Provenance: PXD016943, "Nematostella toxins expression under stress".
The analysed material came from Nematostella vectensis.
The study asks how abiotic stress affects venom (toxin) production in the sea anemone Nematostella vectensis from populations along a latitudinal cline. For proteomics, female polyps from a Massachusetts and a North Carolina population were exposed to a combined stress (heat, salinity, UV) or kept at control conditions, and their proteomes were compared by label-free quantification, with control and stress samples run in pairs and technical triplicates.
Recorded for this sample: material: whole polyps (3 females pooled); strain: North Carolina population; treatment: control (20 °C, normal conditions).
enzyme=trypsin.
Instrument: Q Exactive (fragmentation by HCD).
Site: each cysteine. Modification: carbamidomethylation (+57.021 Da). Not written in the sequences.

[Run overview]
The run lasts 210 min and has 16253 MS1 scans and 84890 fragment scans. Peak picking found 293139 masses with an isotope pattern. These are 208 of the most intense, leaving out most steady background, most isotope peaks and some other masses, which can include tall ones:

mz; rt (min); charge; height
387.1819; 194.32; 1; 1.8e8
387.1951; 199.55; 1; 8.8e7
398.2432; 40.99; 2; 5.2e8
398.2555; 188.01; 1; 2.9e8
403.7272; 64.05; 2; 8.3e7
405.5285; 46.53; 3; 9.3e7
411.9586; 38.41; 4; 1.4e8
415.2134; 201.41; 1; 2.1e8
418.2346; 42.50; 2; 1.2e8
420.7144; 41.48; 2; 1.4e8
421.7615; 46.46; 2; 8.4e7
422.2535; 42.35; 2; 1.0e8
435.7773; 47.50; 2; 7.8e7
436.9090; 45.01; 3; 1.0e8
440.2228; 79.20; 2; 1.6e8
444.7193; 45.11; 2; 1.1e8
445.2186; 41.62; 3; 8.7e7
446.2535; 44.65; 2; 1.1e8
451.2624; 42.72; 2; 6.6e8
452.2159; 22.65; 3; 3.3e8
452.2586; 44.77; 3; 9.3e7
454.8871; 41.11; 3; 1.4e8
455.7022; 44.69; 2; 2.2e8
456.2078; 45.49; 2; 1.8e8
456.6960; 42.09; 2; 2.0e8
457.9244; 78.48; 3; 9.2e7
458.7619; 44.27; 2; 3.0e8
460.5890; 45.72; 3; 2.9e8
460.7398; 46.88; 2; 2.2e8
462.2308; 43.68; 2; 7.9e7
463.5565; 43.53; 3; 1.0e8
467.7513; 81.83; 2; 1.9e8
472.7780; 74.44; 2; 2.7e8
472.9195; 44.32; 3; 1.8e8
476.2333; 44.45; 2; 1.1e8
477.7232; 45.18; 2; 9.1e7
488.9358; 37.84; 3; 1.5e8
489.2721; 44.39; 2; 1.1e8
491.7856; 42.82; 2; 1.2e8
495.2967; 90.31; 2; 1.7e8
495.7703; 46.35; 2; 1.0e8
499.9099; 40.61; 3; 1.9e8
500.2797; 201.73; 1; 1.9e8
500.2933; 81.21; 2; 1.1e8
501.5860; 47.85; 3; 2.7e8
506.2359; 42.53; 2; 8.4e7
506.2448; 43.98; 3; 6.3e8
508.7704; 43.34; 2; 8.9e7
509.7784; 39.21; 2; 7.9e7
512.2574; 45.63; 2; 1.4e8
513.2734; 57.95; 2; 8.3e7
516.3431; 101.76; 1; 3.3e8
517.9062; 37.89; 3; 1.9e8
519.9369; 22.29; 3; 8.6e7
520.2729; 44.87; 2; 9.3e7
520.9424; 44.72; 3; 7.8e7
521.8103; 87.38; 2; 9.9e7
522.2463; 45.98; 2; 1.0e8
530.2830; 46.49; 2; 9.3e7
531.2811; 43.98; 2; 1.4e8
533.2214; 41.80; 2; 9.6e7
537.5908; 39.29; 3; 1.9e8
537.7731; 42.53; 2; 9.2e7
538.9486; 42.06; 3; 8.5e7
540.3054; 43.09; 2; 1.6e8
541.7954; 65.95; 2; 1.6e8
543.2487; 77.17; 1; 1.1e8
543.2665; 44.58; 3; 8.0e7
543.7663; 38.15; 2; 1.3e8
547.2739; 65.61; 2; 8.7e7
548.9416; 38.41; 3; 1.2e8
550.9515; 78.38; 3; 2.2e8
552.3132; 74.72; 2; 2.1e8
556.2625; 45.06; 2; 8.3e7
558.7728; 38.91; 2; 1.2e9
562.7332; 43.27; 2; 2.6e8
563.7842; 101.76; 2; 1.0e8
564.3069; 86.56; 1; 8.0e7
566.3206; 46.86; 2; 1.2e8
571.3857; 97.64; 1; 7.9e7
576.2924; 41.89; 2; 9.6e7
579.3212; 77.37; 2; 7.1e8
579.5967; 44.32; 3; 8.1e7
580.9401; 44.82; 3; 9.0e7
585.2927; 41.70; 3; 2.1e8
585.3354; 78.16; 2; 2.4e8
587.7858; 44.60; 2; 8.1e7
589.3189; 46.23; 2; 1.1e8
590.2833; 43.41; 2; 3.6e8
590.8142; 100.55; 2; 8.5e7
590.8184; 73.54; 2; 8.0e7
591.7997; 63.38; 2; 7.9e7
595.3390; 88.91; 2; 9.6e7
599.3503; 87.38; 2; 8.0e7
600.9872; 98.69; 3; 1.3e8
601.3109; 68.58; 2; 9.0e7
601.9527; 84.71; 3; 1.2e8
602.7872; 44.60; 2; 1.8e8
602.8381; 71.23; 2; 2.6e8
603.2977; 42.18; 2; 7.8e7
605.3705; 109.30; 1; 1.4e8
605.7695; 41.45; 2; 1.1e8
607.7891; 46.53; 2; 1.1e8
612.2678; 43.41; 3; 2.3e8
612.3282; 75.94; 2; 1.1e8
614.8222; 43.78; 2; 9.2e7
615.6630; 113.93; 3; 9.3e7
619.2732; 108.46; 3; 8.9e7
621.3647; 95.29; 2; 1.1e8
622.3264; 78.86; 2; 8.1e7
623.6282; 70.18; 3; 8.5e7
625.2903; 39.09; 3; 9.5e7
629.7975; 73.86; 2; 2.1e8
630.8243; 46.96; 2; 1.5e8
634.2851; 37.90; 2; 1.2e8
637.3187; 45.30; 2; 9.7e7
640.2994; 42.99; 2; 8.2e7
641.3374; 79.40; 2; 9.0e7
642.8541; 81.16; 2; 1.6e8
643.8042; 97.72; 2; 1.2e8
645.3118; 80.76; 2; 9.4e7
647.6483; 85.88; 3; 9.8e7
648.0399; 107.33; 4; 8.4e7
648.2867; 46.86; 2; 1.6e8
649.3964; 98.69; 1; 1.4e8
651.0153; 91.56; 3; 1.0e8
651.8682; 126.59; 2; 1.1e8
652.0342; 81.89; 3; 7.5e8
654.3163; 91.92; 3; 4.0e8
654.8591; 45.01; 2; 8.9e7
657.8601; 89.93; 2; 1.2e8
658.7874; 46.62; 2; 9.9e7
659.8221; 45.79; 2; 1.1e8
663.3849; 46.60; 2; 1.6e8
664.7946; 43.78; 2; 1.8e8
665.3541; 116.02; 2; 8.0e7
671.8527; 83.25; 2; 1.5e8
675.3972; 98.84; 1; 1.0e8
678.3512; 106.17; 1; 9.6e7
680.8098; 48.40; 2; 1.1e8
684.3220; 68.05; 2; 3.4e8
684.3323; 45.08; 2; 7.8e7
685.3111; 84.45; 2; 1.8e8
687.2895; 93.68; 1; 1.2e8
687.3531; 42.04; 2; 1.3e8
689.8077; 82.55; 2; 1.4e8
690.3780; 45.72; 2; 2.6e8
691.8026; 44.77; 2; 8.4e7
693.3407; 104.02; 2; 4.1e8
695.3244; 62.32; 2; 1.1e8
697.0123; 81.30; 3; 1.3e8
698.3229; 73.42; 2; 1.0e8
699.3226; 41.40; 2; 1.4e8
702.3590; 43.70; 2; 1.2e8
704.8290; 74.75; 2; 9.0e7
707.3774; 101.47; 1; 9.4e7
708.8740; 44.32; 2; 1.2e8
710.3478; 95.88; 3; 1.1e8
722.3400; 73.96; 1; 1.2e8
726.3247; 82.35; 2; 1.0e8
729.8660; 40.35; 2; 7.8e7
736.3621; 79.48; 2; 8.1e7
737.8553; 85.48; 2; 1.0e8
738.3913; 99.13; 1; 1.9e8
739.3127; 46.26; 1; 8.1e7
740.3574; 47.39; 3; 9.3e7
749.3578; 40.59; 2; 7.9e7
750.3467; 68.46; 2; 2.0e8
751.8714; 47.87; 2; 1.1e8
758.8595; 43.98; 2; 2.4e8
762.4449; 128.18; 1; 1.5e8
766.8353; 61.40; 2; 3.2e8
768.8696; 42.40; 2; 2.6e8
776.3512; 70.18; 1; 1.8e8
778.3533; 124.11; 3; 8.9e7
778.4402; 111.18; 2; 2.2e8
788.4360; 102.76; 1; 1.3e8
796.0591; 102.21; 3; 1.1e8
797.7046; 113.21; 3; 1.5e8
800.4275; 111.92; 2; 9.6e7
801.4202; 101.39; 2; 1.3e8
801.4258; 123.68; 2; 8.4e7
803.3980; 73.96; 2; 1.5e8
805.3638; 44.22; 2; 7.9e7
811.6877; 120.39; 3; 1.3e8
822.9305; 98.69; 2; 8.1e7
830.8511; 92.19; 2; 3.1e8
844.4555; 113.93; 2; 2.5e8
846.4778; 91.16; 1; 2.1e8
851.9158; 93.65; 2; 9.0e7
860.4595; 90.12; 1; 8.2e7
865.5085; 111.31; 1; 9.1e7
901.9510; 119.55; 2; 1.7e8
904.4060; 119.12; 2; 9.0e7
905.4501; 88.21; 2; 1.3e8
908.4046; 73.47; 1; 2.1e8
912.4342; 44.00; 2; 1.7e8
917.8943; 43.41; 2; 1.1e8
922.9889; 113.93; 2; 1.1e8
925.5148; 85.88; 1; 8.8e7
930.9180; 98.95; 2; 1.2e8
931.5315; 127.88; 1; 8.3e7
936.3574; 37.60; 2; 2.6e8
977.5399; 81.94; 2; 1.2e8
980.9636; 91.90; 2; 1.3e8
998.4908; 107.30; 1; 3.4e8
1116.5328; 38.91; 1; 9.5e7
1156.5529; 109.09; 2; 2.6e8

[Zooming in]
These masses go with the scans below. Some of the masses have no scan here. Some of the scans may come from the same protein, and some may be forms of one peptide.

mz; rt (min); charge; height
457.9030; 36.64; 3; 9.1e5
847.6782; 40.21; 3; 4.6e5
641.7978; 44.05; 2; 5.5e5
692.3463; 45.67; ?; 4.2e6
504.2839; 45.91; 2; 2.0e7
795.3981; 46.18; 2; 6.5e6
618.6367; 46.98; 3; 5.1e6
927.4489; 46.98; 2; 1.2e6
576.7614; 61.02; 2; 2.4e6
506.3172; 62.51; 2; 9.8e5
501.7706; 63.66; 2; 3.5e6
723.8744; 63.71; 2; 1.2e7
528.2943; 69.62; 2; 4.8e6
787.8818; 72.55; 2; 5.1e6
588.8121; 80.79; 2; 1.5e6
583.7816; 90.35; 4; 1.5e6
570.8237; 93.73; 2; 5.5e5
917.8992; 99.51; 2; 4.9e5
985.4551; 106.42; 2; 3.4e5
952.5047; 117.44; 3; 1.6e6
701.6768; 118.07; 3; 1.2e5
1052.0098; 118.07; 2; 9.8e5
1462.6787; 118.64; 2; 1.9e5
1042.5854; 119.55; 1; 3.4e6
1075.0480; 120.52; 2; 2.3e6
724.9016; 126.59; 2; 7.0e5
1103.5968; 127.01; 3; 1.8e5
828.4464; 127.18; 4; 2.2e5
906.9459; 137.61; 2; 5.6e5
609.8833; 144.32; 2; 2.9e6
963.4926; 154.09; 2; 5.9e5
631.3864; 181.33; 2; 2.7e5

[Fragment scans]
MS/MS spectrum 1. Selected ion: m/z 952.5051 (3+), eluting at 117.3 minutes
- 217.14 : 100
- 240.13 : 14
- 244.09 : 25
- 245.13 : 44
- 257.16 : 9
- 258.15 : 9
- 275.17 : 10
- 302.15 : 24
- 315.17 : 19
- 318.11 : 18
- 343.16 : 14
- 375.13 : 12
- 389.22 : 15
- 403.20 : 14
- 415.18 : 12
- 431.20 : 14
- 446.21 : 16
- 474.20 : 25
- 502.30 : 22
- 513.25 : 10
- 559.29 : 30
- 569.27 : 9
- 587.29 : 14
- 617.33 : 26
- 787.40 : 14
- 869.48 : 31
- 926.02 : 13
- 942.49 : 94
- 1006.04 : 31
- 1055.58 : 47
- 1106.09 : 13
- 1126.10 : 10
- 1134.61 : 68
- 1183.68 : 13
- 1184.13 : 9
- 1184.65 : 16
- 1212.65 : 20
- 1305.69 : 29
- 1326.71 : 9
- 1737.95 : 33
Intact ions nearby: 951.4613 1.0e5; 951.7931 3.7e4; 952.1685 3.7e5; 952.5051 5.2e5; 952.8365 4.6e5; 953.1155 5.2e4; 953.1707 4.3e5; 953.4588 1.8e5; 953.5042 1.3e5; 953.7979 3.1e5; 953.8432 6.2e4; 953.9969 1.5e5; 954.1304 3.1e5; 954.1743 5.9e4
Fragment assignments: 275.17 = y2 +QK | 389.22 = y3 +N | 502.30 = y4 +L | 617.33 = y5 +D | 942.49 = y8 +PLD | 1055.58 = y9 +L | 1183.68 = y10 +K | 1737.95 = y15 | 869.48 = y15^2+ | 926.02 = y16^2+ +L | 1106.09 = y19^2+ +TVC | 1134.61 = y20^2+ +G | 1212.65 = y22^2+ +GV | 257.16 = y2-H2O | 258.15 = y2-NH3 | 1126.10 = y20-NH3^2+ | 315.17 = internal GVGT | 343.16 = internal DLN
Match: IM[Oxidation]GNGVGTVCLPDTIQKLPLDDLNQK (very high, 99%)
From: Peptidase S1 domain-containing protein (NEMVEDRAFT_v1g227960, A7RGS8)

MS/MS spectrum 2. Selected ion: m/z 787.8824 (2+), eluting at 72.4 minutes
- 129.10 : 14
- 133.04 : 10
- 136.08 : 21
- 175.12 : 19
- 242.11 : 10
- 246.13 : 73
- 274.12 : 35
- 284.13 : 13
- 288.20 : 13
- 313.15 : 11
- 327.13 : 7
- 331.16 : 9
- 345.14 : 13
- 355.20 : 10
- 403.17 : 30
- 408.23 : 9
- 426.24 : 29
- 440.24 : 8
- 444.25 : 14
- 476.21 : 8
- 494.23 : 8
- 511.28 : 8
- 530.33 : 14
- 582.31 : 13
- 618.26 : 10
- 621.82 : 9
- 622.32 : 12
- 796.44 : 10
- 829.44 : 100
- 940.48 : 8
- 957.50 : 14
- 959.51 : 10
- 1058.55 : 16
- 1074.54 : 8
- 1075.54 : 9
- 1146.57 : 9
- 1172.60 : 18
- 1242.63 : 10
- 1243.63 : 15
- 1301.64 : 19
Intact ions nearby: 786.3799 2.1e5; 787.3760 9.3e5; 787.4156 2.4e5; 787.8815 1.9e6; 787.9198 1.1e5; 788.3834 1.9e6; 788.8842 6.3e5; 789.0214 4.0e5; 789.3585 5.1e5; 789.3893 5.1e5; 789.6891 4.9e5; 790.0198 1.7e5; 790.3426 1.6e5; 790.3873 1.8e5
Fragment assignments: 175.12 = y1 +R | 288.20 = y2 +I | 530.33 = y4 +IE | 829.44 = y7 +PSD | 957.50 = y8 +Q | 1058.55 = y9 +T | 1172.60 = y10 +N | 1301.64 = y11 +E | 274.12 = b2 +CL | 403.17 = b3 +E | 618.26 = b5 +NT | 940.48 = y8-NH3 | 133.04 = a1 | 246.13 = a2 | 313.15 = internal QPS | 327.13 = internal ENT-H2O | 345.14 = internal ENT
Match: CLENTQPSDIEIR (very high, 99%)
From: Peptidase S1 domain-containing protein (NEMVEDRAFT_v1g227960, A7RGS8)

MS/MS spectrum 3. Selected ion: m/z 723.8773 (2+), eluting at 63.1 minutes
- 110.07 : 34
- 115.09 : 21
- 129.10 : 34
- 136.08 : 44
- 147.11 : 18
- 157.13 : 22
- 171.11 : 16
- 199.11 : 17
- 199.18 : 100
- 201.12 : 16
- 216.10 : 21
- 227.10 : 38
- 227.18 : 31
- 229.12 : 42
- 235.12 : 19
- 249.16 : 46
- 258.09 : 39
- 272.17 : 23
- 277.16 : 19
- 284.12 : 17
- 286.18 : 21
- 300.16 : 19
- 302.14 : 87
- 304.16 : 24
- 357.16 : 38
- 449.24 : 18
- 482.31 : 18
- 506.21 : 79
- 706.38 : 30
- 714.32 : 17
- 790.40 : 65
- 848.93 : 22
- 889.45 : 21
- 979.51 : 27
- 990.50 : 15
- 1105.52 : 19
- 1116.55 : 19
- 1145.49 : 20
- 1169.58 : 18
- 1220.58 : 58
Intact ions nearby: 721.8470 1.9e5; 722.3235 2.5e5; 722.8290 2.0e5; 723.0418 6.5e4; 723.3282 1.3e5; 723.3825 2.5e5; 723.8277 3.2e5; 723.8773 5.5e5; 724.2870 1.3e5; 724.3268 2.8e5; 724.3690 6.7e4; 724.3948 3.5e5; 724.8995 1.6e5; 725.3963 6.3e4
Fragment assignments: 147.11 = y1 +K | 790.40 = y7 | 889.45 = y8 +V | 990.50 = y9 +T | 1105.52 = y10 +D | 1220.58 = y11 +D | 227.18 = b2 +II | 129.10 = y1-H2O | 199.18 = a2
Match: IIDDTVGTEQDIK (very high, 99%)
From: Peptidase S1 domain-containing protein (NEMVEDRAFT_v1g227960, A7RGS8)

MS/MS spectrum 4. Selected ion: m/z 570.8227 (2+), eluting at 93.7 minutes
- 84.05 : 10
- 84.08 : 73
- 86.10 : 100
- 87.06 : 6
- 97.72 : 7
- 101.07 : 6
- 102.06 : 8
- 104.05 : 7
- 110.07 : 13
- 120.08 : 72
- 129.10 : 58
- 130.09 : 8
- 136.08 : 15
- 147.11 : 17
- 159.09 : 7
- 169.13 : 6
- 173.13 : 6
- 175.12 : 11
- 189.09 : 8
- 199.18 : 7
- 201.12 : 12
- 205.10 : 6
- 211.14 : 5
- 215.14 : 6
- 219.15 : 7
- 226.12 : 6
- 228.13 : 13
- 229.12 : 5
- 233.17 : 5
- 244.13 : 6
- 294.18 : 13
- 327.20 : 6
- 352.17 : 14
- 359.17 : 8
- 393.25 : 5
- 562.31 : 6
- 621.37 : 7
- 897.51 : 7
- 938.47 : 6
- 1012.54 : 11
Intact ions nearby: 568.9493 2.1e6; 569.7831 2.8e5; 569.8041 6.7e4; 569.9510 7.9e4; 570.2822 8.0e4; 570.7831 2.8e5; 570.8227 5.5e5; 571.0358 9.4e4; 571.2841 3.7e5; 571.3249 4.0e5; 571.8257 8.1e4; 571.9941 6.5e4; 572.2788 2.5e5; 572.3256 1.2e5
Fragment assignments: 147.11 = y1 +K | 294.18 = y2 +F | 393.25 = y3 +V | 621.37 = y5 +LD | 897.51 = y7 +YI | 1012.54 = y8 +D | 244.13 = b2 +KD | 129.10 = y1-H2O | 130.09 = y1-NH3 | 226.12 = b2-H2O | 562.31 = parent-NH3^2+ | 201.12 = internal LD-CO | 229.12 = internal LD | 84.08 = Imm-K-NH3 | 86.10 = Imm-L/I | 120.08 = Imm-F | 136.08 = Imm-Y
Match: KDYILDVFK (very high, 99%)
From: Tyrosine--tRNA ligase (NEMVEDRAFT_v1g217910, A7SV20)

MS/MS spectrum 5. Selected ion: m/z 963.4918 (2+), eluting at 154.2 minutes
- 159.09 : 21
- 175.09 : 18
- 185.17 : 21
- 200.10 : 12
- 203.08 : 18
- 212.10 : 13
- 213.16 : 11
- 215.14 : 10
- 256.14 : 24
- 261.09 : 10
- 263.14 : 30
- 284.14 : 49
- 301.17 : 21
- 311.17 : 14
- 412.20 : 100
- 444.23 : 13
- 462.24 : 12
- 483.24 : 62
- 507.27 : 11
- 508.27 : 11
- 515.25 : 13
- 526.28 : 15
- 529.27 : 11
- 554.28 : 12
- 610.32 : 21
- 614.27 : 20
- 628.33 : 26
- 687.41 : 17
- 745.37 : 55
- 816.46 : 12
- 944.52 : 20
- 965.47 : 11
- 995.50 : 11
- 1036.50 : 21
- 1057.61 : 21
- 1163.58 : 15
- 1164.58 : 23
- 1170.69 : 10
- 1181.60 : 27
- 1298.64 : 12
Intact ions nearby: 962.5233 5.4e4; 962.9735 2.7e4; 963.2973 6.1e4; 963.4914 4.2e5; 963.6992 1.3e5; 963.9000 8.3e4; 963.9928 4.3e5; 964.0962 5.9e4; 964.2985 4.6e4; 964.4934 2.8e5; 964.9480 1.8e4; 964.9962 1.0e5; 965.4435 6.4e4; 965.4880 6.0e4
Fragment assignments: 263.14 = y2 +ML | 462.24 = y4 +QA | 745.37 = y6 +PW | 1298.64 = y11 | 213.16 = b2 +IV | 628.33 = b7 | 1181.60 = b12 | 444.23 = y4-H2O | 610.32 = b7-H2O | 1163.58 = b12-H2O | 1164.58 = b12-NH3 | 185.17 = a2 | 311.17 = internal PVN | 412.20 = internal PWQ | 483.24 = internal PWQA | 554.28 = internal PVNGW | 159.09 = Imm-W
Match: IVGGTEAPVNGWPWQAML (high, 90%)
From: Peptidase S1 domain-containing protein (NEMVEDRAFT_v1g227960, A7RGS8)

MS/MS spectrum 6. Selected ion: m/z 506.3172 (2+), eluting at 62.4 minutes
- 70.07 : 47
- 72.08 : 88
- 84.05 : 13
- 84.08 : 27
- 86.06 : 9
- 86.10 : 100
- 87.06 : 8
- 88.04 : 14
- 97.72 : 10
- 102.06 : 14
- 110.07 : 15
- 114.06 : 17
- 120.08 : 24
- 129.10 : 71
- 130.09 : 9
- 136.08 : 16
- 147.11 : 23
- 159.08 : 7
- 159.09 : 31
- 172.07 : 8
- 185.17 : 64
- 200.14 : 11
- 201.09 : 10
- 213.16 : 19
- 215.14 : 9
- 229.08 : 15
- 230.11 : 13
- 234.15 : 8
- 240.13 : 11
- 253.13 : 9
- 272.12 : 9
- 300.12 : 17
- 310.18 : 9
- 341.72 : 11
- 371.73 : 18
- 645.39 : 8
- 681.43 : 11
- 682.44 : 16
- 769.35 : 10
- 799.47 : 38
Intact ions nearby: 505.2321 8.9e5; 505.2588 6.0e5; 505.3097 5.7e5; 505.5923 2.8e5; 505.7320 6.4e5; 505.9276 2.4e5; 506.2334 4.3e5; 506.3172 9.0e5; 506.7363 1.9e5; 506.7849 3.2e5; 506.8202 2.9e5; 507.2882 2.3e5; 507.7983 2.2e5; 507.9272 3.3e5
Fragment assignments: 147.11 = y1 +K | 234.15 = y2 +S | 645.39 = y6 | 371.73 = y7^2+ +P | 799.47 = y8 +G | 213.16 = b2 +VL | 129.10 = y1-H2O | 130.09 = y1-NH3 | 185.17 = a2 | 70.07 = Imm-P | 72.08 = Imm-V | 84.05 = Imm-Q-NH3 | 84.08 = Imm-K-NH3 | 86.10 = Imm-L/I
Match: VLGPAQIVSK (very high, 99%)
From: a variant or close relative of Uncharacterized protein (NEMVEDRAFT_v1g213132, A7SJ96)

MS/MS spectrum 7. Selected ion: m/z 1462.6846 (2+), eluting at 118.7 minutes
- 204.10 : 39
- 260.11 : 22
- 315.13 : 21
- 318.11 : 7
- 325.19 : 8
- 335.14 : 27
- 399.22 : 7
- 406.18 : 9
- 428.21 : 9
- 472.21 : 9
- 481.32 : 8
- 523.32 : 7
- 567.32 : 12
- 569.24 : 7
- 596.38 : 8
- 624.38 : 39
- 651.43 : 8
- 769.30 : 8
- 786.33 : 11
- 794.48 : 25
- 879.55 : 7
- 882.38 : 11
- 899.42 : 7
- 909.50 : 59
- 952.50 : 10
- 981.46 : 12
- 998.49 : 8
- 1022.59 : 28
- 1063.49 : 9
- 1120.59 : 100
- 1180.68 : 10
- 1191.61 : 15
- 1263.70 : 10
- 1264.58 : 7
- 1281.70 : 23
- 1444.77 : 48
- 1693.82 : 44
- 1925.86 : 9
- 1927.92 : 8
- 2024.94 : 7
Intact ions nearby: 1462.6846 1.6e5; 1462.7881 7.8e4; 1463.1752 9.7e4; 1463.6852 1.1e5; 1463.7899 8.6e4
Fragment assignments: -
Match: no peptide assigned

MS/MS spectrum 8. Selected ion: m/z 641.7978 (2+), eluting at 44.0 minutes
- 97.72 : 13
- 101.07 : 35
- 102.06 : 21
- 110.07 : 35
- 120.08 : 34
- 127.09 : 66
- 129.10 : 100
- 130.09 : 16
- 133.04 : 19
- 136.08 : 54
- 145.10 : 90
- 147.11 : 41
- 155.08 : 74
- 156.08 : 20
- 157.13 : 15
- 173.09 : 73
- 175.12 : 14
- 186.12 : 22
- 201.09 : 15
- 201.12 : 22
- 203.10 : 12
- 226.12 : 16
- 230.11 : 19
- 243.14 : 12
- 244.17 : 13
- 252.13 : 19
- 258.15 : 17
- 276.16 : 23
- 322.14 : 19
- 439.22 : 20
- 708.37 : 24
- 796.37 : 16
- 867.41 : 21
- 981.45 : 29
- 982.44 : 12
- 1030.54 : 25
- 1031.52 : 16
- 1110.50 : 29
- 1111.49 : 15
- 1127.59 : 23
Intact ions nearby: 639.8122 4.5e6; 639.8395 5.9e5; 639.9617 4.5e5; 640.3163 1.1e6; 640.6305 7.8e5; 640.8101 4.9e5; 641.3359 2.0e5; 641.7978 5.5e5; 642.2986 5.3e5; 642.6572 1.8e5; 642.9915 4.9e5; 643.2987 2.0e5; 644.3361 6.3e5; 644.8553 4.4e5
Fragment assignments: 147.11 = y1 +K | 276.16 = y2 +E | 439.22 = y3 +Y | 796.37 = y6 +DEL | 867.41 = y7 +A | 981.45 = y8 +N | 1110.50 = y9 +E | 173.09 = b2 +TA | 129.10 = y1-H2O | 130.09 = y1-NH3 | 258.15 = y2-H2O | 155.08 = b2-H2O | 145.10 = a2 | 201.09 = internal AE | 243.14 = internal EL | 102.06 = Imm-E | 136.08 = Imm-Y
Match: TAENADELYEK (very high, 99%)
From: RanBD1 domain-containing protein (NEMVEDRAFT_v1g237429, A7SQ74)

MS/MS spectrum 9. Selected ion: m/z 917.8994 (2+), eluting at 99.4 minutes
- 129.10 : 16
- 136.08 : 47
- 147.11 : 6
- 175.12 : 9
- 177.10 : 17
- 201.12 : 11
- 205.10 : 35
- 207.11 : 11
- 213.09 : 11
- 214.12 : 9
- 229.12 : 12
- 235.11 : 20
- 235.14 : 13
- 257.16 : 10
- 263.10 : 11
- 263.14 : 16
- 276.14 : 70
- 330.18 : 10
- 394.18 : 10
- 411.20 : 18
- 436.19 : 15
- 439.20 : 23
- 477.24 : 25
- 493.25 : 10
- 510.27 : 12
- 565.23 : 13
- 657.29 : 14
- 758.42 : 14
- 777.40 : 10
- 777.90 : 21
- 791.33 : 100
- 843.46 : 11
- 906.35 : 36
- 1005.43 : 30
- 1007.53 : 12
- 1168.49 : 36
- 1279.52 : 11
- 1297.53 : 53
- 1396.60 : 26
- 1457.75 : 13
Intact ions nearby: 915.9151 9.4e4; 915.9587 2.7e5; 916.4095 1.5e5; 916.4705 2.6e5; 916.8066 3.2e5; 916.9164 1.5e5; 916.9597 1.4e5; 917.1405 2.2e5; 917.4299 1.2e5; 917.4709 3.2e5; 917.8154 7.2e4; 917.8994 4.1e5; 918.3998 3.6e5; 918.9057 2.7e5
Fragment assignments: 147.11 = y1 +K | 436.19 = y3 +CE | 565.23 = y4 +E | 791.33 = y6 +PE | 906.35 = y7 +D | 1005.43 = y8 +V | 1168.49 = y9 +Y | 1297.53 = y10 +E | 1396.60 = y11 +V | 205.10 = b2 +GF | 276.14 = b3 +A | 439.20 = b4 +Y | 129.10 = y1-H2O | 1279.52 = y10-H2O | 177.10 = a2 | 411.20 = a4 | 201.12 = internal VE-CO | 207.11 = internal AY-CO | 213.09 = internal DP | 229.12 = internal VE | 235.11 = internal AY | 235.14 = internal YV-CO | 263.14 = internal YV | 136.08 = Imm-Y
Match: GFAYVEYVDPEECEK (very high, 99%)
From: RRM domain-containing protein (NEMVEDRAFT_v1g93902, A7RUM9)

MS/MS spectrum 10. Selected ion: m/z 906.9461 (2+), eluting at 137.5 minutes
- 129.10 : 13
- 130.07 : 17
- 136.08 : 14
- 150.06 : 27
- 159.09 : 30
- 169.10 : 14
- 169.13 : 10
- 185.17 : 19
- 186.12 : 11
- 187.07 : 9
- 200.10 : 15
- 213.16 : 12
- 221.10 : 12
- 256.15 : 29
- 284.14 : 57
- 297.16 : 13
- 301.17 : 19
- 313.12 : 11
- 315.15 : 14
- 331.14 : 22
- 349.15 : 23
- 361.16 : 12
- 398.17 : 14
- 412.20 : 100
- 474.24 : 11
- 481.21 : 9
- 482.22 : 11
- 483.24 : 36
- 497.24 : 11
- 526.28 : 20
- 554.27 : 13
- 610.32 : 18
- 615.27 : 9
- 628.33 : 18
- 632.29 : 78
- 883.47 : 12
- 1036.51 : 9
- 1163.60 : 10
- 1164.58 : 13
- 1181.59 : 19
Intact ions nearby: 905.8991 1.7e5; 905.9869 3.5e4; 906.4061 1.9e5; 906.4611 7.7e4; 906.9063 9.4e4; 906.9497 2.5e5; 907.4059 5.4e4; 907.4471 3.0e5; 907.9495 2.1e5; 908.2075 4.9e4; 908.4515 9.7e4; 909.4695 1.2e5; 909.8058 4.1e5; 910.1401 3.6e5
Compared with scan 5, the neutral mass is about 113.09 Da lighter. Recurring here: that scan's b2, b7 and b12. Shifted by that mass: scan 5's y4 to 349.15 (y3 here), y6 to 632.29 (y5 here).
Fragment assignments: 150.06 = y1 +M | 221.10 = y2 +A | 349.15 = y3 +Q | 632.29 = y5 +PW | 213.16 = b2 +IV | 628.33 = b7 | 1181.59 = b12 | 331.14 = y3-H2O | 615.27 = y5-NH3 | 610.32 = b7-H2O | 1163.60 = b12-H2O | 1164.58 = b12-NH3 | 185.17 = a2 | 412.20 = internal PWQ | 483.24 = internal PWQA | 554.27 = internal PVNGW | 159.09 = Imm-W
Match: IVGGTEAPVNGWPWQAM (high, 90%)
From: Peptidase S1 domain-containing protein (NEMVEDRAFT_v1g227960, A7RGS8)

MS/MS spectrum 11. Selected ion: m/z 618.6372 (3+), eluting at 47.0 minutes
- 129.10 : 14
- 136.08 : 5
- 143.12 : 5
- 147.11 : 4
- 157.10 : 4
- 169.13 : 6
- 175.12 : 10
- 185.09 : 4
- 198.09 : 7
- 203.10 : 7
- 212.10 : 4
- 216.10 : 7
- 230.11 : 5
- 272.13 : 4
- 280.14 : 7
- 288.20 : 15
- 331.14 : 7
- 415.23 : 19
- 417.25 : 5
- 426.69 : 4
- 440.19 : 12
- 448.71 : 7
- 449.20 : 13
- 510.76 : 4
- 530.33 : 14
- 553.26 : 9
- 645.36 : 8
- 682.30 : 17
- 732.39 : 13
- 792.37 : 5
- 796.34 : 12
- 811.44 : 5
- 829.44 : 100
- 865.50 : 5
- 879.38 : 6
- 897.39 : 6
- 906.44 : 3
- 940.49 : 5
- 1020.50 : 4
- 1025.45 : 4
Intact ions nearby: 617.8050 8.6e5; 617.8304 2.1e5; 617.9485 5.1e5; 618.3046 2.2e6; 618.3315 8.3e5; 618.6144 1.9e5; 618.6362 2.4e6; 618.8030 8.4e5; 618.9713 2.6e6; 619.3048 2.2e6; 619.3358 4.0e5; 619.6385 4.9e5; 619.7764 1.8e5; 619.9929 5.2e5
Against scan 2, this peptide measures about 279.14 Da heavier. Recurring here: scan 2's y1, y2, y4 and y7. Shifted by that mass: that scan's b2 to 553.26 (b5 here), b3 to 682.30 (b6 here), b5 to 897.39 (b8 here).
Fragment assignments: 175.12 = y1 +R | 288.20 = y2 +I | 417.25 = y3 +E | 530.33 = y4 +I | 645.36 = y5 +D | 732.39 = y6 +S | 829.44 = y7 +P | 415.23 = y7^2+ | 280.14 = b3 +AAH | 553.26 = b5 +CL | 682.30 = b6 +E | 796.34 = b7 +N | 897.39 = b8 +T | 449.20 = b8^2+ | 1025.45 = b9 +Q | 811.44 = y7-H2O | 940.49 = y8-NH3 | 879.38 = b8-H2O | 440.19 = b8-H2O^2+ | 157.10 = internal PS-CO | 185.09 = internal PS | 198.09 = internal NT-H2O | 212.10 = internal TQ-H2O | 216.10 = internal NT | 230.11 = internal TQ
Match: AAHCLENTQPSDIEIR (very high, 99%)
From: Peptidase S1 domain-containing protein (NEMVEDRAFT_v1g227960, A7RGS8)

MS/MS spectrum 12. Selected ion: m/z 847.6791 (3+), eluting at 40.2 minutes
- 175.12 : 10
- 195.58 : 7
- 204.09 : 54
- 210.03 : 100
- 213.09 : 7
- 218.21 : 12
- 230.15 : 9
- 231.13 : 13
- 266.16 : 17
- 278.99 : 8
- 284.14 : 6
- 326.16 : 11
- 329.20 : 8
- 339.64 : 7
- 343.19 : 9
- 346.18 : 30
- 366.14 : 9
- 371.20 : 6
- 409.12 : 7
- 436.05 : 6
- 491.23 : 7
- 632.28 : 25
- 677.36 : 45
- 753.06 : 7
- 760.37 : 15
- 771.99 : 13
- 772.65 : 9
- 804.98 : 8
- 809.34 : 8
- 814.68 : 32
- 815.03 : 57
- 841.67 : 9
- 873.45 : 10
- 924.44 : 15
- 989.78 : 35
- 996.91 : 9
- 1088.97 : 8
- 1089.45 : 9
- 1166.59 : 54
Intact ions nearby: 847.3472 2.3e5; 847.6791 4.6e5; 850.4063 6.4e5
Fragment assignments: -
Match: not identified

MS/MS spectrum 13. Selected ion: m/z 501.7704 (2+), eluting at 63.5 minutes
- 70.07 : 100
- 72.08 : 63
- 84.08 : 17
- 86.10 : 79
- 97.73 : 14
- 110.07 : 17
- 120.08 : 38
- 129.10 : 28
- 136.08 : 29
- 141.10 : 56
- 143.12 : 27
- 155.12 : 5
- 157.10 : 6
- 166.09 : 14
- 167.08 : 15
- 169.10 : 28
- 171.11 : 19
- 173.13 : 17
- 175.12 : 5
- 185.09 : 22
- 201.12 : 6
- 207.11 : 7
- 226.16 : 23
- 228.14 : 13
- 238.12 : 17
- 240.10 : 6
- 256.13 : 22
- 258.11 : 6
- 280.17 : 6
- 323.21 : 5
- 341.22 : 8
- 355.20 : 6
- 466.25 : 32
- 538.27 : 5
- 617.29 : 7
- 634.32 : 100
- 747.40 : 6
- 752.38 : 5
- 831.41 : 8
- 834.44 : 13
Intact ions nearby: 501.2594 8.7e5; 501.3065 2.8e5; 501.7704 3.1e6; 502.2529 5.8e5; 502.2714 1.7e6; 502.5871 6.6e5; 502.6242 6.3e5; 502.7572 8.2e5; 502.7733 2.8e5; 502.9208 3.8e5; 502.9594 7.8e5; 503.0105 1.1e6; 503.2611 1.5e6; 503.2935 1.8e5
Fragment assignments: -
Match: unassigned

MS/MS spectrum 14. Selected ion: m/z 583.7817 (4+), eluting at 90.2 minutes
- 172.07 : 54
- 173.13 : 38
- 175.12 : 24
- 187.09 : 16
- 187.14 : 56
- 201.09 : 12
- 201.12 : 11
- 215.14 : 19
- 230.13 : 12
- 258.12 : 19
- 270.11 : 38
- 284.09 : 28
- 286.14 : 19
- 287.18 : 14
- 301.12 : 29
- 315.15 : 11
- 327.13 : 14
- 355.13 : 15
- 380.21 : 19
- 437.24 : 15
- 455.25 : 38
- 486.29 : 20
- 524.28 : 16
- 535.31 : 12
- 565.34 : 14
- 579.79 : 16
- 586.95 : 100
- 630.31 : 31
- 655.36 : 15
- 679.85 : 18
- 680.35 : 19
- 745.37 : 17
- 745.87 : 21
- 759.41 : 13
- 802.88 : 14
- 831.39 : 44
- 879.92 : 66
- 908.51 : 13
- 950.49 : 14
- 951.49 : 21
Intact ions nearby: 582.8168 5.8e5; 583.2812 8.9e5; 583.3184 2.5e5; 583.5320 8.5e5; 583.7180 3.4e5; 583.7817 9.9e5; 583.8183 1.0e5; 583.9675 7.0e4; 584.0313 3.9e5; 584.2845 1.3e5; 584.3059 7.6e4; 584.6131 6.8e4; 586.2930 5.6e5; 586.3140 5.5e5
Fragment assignments: 175.12 = y1 +R | 287.18 = y4^2+ +EIR | 230.13 = y5^3+ +D | 380.21 = y6^2+ +A | 579.79 = y9^2+ +HFD | 630.31 = y10^2+ +T | 679.85 = y11^2+ +V | 745.37 = y12^2+ +M | 802.88 = y13^2+ +D | 831.39 = y14^2+ +G | 879.92 = y15^2+ +P | 586.95 = y15^3+ | 172.07 = b2 +GN | 301.12 = b3 +E | 284.09 = b3-NH3 | 355.13 = b4-NH3 | 173.13 = internal SL-CO | 201.09 = internal EA | 201.12 = internal SL | 270.11 = internal PGD | 680.35 = y11^2+ iso1 | 745.87 = y12^2+ iso1
Match: GNEASLPGDMVTHFDADEIRR via the M+2 peak (very high, 99%)
From: Protein phosphatase 3 (Formerly 2B), regulatory subunit B (calcineurin B, A7RJ82)

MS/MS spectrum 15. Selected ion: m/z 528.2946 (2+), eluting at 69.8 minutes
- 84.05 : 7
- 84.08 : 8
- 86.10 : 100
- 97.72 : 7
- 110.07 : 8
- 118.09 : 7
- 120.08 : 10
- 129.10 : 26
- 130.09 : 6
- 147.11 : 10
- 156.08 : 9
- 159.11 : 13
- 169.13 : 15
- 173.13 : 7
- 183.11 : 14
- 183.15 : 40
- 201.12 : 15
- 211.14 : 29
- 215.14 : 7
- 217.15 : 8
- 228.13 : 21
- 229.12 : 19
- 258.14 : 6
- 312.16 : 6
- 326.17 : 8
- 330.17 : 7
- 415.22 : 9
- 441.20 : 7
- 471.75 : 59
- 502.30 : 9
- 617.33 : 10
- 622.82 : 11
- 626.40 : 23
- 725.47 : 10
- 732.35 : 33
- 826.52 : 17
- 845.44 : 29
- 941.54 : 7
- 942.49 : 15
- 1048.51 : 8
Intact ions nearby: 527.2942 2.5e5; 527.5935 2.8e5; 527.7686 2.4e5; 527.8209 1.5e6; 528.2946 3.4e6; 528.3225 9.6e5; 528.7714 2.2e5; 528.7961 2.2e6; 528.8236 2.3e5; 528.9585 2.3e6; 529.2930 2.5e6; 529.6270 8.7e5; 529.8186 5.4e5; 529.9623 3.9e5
Relative to scan 1, the neutral mass is about 1799.92 Da lighter. The peaks in common include scan 1's y4, y5 and y8.
Fragment assignments: 147.11 = y1 +K | 502.30 = y4 +LNQ | 617.33 = y5 +D | 732.35 = y6 +D | 845.44 = y7 +L | 942.49 = y8 +P | 471.75 = y8^2+ | 211.14 = b2 +LP | 129.10 = y1-H2O | 130.09 = y1-NH3 | 258.14 = y2-NH3 | 183.15 = a2 | 201.12 = internal LD-CO | 228.13 = internal LN | 229.12 = internal LD | 326.17 = internal PLD | 441.20 = internal PLDD | 84.05 = Imm-Q-NH3 | 84.08 = Imm-K-NH3 | 86.10 = Imm-L/I
Match: LPLDDLNQK (very high, 99%)
From: Peptidase S1 domain-containing protein (NEMVEDRAFT_v1g227960, A7RGS8)

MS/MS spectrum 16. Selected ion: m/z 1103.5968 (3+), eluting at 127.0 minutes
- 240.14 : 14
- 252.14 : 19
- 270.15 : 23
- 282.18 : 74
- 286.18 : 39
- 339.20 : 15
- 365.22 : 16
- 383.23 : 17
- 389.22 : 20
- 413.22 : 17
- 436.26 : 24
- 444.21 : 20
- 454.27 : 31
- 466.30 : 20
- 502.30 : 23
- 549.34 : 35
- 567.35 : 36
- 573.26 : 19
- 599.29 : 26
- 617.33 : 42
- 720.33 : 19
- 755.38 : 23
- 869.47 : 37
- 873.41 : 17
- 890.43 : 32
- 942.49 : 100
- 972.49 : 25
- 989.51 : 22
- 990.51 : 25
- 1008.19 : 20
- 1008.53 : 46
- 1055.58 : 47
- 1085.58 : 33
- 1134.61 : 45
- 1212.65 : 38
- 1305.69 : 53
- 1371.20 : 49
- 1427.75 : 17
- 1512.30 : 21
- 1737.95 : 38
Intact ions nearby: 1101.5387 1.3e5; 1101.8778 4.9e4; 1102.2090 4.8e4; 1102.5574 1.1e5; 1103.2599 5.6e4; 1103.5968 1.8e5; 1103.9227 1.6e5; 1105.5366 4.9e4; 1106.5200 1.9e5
Compared with scan 1, this peptide measures about 453.28 Da heavier. Recurring here: that scan's y4, y5, y8, y9, y15, y15^2+, y20^2+ and y22^2+.
Fragment assignments: 389.22 = y3 +NQK | 502.30 = y4 +L | 617.33 = y5 +D | 942.49 = y8 +PLD | 1055.58 = y9 +L | 1737.95 = y15 | 869.47 = y15^2+ | 1134.61 = y20^2+ | 1212.65 = y22^2+ +GV | 1512.30 = y28^2+ | 1008.53 = y28^3+ | 286.18 = b3 +LAT | 383.23 = b4 +P | 454.27 = b5 +A | 567.35 = b6 +I | 365.22 = b4-H2O | 436.26 = b5-H2O | 549.34 = b6-H2O | 252.14 = internal ATP-H2O | 270.15 = internal ATP | 282.18 = internal PAI
Match: LATPAIM[Oxidation]GNGVGTVCLPDTIQKLPLDDLNQK (high, 90%)
From: Peptidase S1 domain-containing protein (NEMVEDRAFT_v1g227960, A7RGS8)

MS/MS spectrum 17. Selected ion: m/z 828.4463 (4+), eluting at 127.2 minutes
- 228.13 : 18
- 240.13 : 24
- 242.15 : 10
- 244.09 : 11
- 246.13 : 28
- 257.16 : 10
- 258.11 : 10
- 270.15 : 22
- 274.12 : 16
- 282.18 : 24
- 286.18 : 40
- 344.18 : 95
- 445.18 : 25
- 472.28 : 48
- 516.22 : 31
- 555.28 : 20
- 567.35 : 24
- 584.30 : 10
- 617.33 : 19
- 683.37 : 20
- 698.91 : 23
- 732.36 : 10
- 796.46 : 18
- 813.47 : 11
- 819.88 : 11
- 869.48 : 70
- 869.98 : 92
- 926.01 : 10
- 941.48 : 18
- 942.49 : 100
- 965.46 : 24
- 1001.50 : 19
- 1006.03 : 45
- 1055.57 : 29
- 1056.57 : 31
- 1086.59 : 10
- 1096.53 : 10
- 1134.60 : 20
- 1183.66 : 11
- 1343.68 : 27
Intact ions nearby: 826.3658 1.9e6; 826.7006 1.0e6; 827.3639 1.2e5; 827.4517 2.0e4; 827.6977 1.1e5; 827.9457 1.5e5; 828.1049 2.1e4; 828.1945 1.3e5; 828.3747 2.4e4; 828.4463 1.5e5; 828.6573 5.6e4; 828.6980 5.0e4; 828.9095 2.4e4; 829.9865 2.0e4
Fragment assignments: 617.33 = y5 | 732.36 = y6 +D | 942.49 = y8 +PL | 1055.57 = y9 +L | 1183.66 = y10 +K | 869.48 = y15^2+ | 926.01 = y16^2+ +L | 1006.03 = y17^2+ +C | 1134.60 = y20^2+ +GTV | 286.18 = b3 +LAT | 567.35 = b6 +PAI | 257.16 = y2-H2O | 270.15 = internal ATP | 282.18 = internal PAI | 683.37 = internal PDTIQK | 869.98 = y15^2+ iso1 | 1056.57 = y9 iso1
Match: LATPAIM[Oxidation]GNGVGTVCLPDTIQKLPLDDLNQK via the M+2 peak (moderate, 80%) or LATPAIM[Oxidation]GN[Deamidated]GVGTVCLPDTIQKLPLDDLNQK via the M+1 peak (very low, 10%)
The extra dalton could be deamidation or an isotope peak.
From: Peptidase S1 domain-containing protein (NEMVEDRAFT_v1g227960, A7RGS8)

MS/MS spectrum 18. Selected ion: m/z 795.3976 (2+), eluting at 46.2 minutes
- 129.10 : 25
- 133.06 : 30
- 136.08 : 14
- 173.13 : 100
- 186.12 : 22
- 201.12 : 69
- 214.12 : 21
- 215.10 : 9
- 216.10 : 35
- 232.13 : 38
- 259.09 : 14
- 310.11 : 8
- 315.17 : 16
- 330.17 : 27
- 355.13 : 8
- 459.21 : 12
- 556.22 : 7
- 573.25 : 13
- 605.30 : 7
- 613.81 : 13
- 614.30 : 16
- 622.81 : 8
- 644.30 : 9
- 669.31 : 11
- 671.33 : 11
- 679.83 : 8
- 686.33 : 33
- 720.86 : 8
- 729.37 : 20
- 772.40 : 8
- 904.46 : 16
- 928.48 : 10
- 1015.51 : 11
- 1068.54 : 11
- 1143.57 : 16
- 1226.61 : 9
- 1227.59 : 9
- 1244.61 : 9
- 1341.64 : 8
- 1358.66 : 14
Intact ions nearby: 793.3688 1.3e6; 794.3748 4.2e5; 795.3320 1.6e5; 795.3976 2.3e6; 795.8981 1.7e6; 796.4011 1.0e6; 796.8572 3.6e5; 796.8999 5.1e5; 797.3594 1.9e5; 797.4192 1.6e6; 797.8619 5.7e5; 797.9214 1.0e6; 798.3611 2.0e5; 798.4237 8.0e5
Fragment assignments: 1068.54 = y10 | 310.11 = b3 +GHD | 129.10 = y1-H2O | 729.37 = b8-H2O
Match: GHDVIGAPDEQLNPK (very low, 35%) or KGCFIRNHLECR (very low, 5%)
Different peptides fit this precursor.
From: Tyrosine--tRNA ligase (NEMVEDRAFT_v1g217910, A7SV20), if the peptide is right

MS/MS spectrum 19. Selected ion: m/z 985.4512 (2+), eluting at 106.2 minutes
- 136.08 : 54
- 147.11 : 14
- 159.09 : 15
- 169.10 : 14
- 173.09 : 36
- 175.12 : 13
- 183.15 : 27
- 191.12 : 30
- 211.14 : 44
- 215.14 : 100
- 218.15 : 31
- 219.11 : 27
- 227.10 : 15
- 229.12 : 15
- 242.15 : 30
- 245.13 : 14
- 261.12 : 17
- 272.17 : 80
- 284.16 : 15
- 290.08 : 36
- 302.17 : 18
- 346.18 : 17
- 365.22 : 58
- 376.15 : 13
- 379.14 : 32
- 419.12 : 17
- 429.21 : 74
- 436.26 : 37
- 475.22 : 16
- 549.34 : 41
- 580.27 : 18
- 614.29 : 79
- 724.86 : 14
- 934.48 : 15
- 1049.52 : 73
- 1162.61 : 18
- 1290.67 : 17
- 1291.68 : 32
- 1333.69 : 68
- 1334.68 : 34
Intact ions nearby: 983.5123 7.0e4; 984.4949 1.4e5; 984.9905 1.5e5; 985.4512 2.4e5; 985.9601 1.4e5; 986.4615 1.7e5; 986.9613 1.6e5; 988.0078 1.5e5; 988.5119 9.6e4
Fragment assignments: 147.11 = y1 +K | 218.15 = y2 +A | 365.22 = y3 +F | 436.26 = y4 +A | 549.34 = y5 +L | 1049.52 = y10 | 1162.61 = y11 +I | 1333.69 = y13 +GN | 219.11 = b2 +AF | 379.14 = b3 +C | 191.12 = a2 | 419.12 = internal CEE
Match: AFCEEGNIDDNGVLAFAK (high, 90%)
From: Tyrosine--tRNA ligase (NEMVEDRAFT_v1g217910, A7SV20)

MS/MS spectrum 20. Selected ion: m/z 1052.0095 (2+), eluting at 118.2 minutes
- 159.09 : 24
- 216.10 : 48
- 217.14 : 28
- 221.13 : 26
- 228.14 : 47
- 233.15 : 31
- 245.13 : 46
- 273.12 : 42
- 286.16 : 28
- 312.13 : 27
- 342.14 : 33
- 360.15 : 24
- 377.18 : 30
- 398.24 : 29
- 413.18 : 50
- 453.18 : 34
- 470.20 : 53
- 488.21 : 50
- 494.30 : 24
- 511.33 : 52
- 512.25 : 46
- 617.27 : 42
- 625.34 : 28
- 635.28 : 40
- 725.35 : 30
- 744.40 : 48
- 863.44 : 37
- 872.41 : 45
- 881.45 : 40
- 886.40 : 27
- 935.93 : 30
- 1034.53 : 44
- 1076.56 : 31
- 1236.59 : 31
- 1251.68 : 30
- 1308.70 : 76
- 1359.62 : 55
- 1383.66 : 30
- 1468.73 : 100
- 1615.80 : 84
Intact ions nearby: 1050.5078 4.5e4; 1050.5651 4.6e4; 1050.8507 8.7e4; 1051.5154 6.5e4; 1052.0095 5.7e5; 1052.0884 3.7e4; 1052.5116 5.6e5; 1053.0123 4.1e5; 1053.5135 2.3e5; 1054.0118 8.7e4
Fragment assignments: 233.15 = y2 +LT | 744.40 = y6 | 881.45 = y7 +H | 1251.68 = y11 | 1308.70 = y12 +G | 1468.73 = y13 +C | 1615.80 = y14 +F | 216.10 = b3 +SAG | 273.12 = b4 +G | 360.15 = b5 +S | 488.21 = b6 +Q | 635.28 = b7 +F | 1359.62 = b14 | 886.40 = b17^2+ +PEW | 935.93 = b18^2+ +V | 863.44 = y7-H2O | 342.14 = b5-H2O | 470.20 = b6-H2O | 617.27 = b7-H2O | 286.16 = internal WV | 413.18 = internal PEW | 512.25 = internal PEWV | 625.34 = internal PEWVL | 159.09 = Imm-W
Match: SAGGSQFCGGSLIHPEWVLT (very high, 99%)
From: Peptidase S1 domain-containing protein (NEMVEDRAFT_v1g227960, A7RGS8)

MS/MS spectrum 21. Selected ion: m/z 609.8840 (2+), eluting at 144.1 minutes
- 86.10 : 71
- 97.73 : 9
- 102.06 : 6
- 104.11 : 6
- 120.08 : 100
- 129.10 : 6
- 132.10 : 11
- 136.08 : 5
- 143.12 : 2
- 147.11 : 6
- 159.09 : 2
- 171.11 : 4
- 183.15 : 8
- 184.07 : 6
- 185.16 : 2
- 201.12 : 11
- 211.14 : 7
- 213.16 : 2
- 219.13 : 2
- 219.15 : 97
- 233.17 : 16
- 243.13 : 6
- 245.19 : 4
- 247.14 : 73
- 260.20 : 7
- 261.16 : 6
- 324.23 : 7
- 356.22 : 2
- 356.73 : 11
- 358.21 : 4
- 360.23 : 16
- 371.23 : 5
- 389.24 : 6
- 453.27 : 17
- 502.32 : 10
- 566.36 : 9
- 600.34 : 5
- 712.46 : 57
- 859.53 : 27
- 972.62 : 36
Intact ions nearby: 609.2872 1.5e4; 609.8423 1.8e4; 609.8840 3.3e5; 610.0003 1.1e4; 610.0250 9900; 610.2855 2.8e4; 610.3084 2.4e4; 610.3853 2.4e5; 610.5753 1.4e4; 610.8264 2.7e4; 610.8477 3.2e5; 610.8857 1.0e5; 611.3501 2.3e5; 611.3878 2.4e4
Fragment assignments: 147.11 = y1 +K | 260.20 = y2 +L | 389.24 = y3 +E | 502.32 = y4 +L | 712.46 = y6 +PI | 356.73 = y6^2+ | 859.53 = y7 +F | 972.62 = y8 +L | 247.14 = b2 +FV | 360.23 = b3 +L | 129.10 = y1-H2O | 371.23 = y3-H2O | 219.15 = a2 | 183.15 = internal PI-CO | 185.16 = internal VL-CO | 211.14 = internal PI | 213.16 = internal VL | 233.17 = internal LF-CO | 243.13 = internal LE | 261.16 = internal LF | 324.23 = internal PIL | 356.22 = internal ILE | 358.21 = internal LFP | 453.27 = internal PILE | 566.36 = internal PILEL | 86.10 = Imm-L/I | 102.06 = Imm-E | 120.08 = Imm-F
Match: FVLFPILELK (very high, 99%)
From: Tyrosine--tRNA ligase (NEMVEDRAFT_v1g217910, A7SV20)

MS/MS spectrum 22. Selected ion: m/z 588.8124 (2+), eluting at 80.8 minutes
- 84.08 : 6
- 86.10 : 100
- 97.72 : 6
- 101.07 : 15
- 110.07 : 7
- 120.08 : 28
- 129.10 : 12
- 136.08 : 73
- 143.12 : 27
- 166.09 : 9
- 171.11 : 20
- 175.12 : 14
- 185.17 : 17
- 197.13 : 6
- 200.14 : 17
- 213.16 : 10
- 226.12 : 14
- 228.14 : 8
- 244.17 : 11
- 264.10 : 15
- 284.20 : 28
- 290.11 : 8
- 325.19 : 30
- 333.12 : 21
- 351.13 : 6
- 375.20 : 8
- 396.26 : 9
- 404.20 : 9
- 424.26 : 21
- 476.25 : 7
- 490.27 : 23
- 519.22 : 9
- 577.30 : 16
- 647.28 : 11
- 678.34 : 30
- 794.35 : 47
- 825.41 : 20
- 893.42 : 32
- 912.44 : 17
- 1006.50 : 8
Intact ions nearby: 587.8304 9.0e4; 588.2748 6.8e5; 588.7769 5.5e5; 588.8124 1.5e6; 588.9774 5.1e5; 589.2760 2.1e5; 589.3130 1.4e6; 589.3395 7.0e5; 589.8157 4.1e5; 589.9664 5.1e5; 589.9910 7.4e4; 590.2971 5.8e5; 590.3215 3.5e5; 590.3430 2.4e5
Fragment assignments: 244.17 = y2 +PK | 404.20 = y3 +C | 519.22 = y4 +D | 647.28 = y5 +Q | 794.35 = y6 +F | 893.42 = y7 +V | 1006.50 = y8 +I | 171.11 = b2 +GI | 284.20 = b3 +I | 129.10 = y1-H2O | 143.12 = a2 | 185.17 = internal IV-CO | 213.16 = internal IV | 375.20 = internal VFQ | 84.08 = Imm-K-NH3 | 86.10 = Imm-L/I | 101.07 = Imm-Q | 120.08 = Imm-F
Match: GIIVFQDCPK (very high, 99%)
From: Uncharacterized protein (NEMVEDRAFT_v1g213132, A7SJ96)

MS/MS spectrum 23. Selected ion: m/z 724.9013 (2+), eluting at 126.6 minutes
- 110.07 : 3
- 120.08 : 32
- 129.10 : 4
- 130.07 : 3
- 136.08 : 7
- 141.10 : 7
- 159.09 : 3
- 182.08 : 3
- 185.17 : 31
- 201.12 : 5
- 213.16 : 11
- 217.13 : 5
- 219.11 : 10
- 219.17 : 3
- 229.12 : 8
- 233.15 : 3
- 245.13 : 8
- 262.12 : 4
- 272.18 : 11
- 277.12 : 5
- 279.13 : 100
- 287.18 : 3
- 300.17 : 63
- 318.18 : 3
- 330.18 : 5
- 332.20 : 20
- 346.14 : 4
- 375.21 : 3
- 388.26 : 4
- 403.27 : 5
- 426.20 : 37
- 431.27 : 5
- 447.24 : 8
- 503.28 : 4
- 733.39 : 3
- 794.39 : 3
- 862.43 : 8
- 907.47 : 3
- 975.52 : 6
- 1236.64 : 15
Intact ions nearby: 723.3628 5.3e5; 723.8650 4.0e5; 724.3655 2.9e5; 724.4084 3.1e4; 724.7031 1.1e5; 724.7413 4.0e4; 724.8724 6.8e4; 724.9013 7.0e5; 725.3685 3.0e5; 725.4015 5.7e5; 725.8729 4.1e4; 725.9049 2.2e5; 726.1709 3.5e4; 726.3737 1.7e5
Fragment assignments: 388.26 = y4 | 503.28 = y5 +D | 733.39 = y7 +MV | 862.43 = y8 +E | 975.52 = y9 +I | 1236.64 = y12 +GGF | 213.16 = b2 +IV | 129.10 = y1-H2O | 201.12 = y2-NH3 | 185.17 = a2 | 262.12 = internal GGF | 318.18 = internal GFI | 346.14 = internal MVD | 120.08 = Imm-F
Match: IVGGFIEMVDGLAK (high, 90%)
From: Intraflagellar transport protein 20 homolog (NEMVEDRAFT_v1g244762, A7SER9)

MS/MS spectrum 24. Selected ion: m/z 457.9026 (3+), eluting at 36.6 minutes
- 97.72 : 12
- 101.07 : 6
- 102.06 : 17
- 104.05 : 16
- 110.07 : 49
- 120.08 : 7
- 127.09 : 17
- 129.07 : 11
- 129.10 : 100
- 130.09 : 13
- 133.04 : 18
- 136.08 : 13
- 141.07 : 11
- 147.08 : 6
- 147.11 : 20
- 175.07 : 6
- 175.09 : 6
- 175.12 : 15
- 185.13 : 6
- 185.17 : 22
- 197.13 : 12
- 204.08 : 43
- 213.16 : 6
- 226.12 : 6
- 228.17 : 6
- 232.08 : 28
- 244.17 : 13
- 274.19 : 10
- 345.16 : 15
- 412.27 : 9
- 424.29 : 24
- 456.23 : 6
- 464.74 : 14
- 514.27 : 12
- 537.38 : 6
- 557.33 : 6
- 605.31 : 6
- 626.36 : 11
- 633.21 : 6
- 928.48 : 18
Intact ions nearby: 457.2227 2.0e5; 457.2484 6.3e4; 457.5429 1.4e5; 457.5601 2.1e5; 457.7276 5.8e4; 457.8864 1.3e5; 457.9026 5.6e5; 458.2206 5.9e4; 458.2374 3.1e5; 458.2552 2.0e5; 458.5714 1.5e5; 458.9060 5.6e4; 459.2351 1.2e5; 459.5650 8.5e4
Fragment assignments: 147.11 = y1 +K | 412.27 = y3 +HK | 626.36 = y5 +DV | 928.48 = y8 +GNM | 464.74 = y8^2+ | 514.27 = y9^2+ +V | 232.08 = b2 +CA | 345.16 = b3 +I | 129.10 = y1-H2O | 130.09 = y1-NH3 | 456.23 = y8-NH3^2+ | 133.04 = a1 | 204.08 = a2 | 185.13 = internal AI | 185.17 = internal IV-CO | 213.16 = internal IV | 104.05 = Imm-M | 110.07 = Imm-H
Match: CAIVGNMDVHKK (very high, 99%)
From: Protein phosphatase 3 (Formerly 2B), regulatory subunit B (calcineurin B, A7RJ82)

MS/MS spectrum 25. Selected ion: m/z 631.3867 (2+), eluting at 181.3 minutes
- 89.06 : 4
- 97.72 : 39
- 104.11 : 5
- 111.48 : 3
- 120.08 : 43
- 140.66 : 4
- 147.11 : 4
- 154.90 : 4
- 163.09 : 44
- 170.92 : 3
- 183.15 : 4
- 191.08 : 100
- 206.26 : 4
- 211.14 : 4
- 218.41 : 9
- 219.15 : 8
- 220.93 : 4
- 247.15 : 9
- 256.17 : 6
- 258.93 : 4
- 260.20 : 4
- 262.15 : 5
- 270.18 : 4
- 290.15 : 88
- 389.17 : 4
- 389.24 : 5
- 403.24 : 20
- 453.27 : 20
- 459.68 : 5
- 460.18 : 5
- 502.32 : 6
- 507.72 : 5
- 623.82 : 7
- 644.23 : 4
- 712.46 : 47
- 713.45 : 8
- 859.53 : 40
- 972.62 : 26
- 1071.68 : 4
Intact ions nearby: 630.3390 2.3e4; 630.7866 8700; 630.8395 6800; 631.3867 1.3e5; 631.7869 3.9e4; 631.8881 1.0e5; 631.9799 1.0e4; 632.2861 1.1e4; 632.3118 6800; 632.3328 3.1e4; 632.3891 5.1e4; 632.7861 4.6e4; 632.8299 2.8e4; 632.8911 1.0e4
Against scan 21, the neutral mass is about 43.01 Da heavier. Shared peaks include scan 21's y1, y2, y3, y4, y6, y7 and y8. Shifted by that mass: scan 21's b2 to 290.15, b3 to 403.24.
Fragment assignments: 147.11 = y1 +K | 260.20 = y2 +L | 389.24 = y3 +E | 502.32 = y4 +L | 712.46 = y6 +PI | 859.53 = y7 +F | 972.62 = y8 +L | 1071.68 = y9 +V | 191.08 = b1 +[Carbamyl]-F | 290.15 = b2 +V | 403.24 = b3 +L | 163.09 = a1 | 262.15 = a2 | 183.15 = internal PI-CO | 211.14 = internal PI | 453.27 = internal PILE | 120.08 = Imm-F
Match: [Carbamyl]-FVLFPILELK (high, 90%)
From: Tyrosine--tRNA ligase (NEMVEDRAFT_v1g217910, A7SV20)

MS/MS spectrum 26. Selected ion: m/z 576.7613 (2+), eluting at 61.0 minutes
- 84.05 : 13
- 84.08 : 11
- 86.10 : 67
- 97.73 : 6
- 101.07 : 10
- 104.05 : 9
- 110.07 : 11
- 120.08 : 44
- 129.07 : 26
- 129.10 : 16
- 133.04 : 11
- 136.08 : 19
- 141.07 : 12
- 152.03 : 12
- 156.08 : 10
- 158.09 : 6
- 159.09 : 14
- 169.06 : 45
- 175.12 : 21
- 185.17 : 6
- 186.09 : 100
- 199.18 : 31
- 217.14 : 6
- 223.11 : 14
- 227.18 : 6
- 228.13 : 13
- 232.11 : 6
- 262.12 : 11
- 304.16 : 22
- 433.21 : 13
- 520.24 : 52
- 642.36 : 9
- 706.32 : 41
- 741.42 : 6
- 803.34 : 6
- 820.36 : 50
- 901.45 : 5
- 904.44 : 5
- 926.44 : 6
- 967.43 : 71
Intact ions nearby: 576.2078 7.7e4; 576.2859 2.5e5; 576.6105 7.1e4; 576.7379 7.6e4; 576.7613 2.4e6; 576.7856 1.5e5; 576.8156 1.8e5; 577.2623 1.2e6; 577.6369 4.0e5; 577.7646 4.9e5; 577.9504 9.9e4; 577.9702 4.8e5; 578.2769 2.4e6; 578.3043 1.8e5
Fragment assignments: 175.12 = y1 +R | 304.16 = y2 +E | 433.21 = y3 +E | 520.24 = y4 +S | 706.32 = y5 +W | 820.36 = y6 +N | 967.43 = y7 +F | 186.09 = b2 +GQ | 803.34 = y6-NH3 | 169.06 = b2-NH3 | 158.09 = a2 | 262.12 = internal FN | 84.05 = Imm-E-H2O | 101.07 = Imm-Q | 120.08 = Imm-F | 159.09 = Imm-W
Match: GQFNWSEER (very high, 99%)
From: Uncharacterized protein (NEMVEDRAFT_v1g213132, A7SJ96)

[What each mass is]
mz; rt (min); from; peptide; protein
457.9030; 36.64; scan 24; CAIVGNMDVHKK; calcineurin B
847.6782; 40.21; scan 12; unknown; -
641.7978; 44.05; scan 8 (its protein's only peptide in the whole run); TAENADELYEK; RanBD1 domain-containing protein (A7SQ74) (rests on one peptide)
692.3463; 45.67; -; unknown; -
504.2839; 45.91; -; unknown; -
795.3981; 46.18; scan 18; GHDVIGAPDEQLNPK (only a guess); Tyrosine--tRNA ligase (A7SV20), if the peptide is right
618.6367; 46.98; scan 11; AAHCLENTQPSDIEIR; Peptidase S1 domain-containing protein (A7RGS8)
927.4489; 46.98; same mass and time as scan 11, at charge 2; AAHCLENTQPSDIEIR; Peptidase S1 domain-containing protein (A7RGS8)
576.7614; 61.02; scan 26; GQFNWSEER; Uncharacterized protein (A7SJ96)
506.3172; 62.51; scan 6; VLGPAQIVSK; a variant or close relative of Uncharacterized protein (A7SJ96)
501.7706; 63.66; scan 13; unknown; -
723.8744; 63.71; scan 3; IIDDTVGTEQDIK; Peptidase S1 domain-containing protein (A7RGS8)
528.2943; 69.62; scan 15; LPLDDLNQK; Peptidase S1 domain-containing protein (A7RGS8)
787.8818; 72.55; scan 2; CLENTQPSDIEIR; Peptidase S1 domain-containing protein (A7RGS8)
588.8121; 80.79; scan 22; GIIVFQDCPK; Uncharacterized protein (A7SJ96)
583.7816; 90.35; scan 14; GNEASLPGDMVTHFDADEIRR via the M+2 peak; calcineurin B
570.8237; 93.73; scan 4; KDYILDVFK; Tyrosine--tRNA ligase (A7SV20)
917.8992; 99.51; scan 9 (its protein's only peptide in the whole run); GFAYVEYVDPEECEK; RRM domain-containing protein (A7RUM9) (rests on one peptide)
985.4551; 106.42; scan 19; AFCEEGNIDDNGVLAFAK; Tyrosine--tRNA ligase (A7SV20)
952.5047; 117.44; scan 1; IM[Oxidation]GNGVGTVCLPDTIQKLPLDDLNQK; Peptidase S1 domain-containing protein (A7RGS8)
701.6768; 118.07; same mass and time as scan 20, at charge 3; SAGGSQFCGGSLIHPEWVLT; Peptidase S1 domain-containing protein (A7RGS8)
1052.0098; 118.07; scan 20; SAGGSQFCGGSLIHPEWVLT; Peptidase S1 domain-containing protein (A7RGS8)
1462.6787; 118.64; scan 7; unknown; -
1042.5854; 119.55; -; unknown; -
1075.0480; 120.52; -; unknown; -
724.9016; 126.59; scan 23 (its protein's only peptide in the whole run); IVGGFIEMVDGLAK; Intraflagellar transport protein 20 homolog (A7SER9) (rests on one peptide)
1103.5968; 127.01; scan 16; LATPAIM[Oxidation]GNGVGTVCLPDTIQKLPLDDLNQK; Peptidase S1 domain-containing protein (A7RGS8)
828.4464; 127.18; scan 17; LATPAIM[Oxidation]GNGVGTVCLPDTIQKLPLDDLNQK via the M+2 peak (uncertain); Peptidase S1 domain-containing protein (A7RGS8)
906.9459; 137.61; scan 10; IVGGTEAPVNGWPWQAM; Peptidase S1 domain-containing protein (A7RGS8)
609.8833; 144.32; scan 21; FVLFPILELK; Tyrosine--tRNA ligase (A7SV20)
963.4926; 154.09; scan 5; IVGGTEAPVNGWPWQAML; Peptidase S1 domain-containing protein (A7RGS8)
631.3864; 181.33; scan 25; [Carbamyl]-FVLFPILELK; Tyrosine--tRNA ligase (A7SV20)

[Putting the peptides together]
- Scans 1, 2, 3, 5, 10, 11, 15, 16, 17 and 20: 9 peptides of Peptidase S1 domain-containing protein (NEMVEDRAFT_v1g227960, A7RGS8). These scans cover residues 32-49, 51-86, 93-105 and 130-160 of its 271 residues.
- Scans 4, 19, 21 and 25: 3 peptides of Tyrosine--tRNA ligase (NEMVEDRAFT_v1g217910, A7SV20). These scans cover residues 132-140 and 253-280 of its 540 residues. Scan 18 may belong here too.
- Scans 6, 22 and 26: 3 peptides of Uncharacterized protein (NEMVEDRAFT_v1g213132, A7SJ96) or of its close relatives.
- Scans 14 and 24: 2 peptides of Protein phosphatase 3 (Formerly 2B), regulatory subunit B (calcineurin B, A7RJ82). These scans cover residues 2-22 and 154-165 of its 170 residues.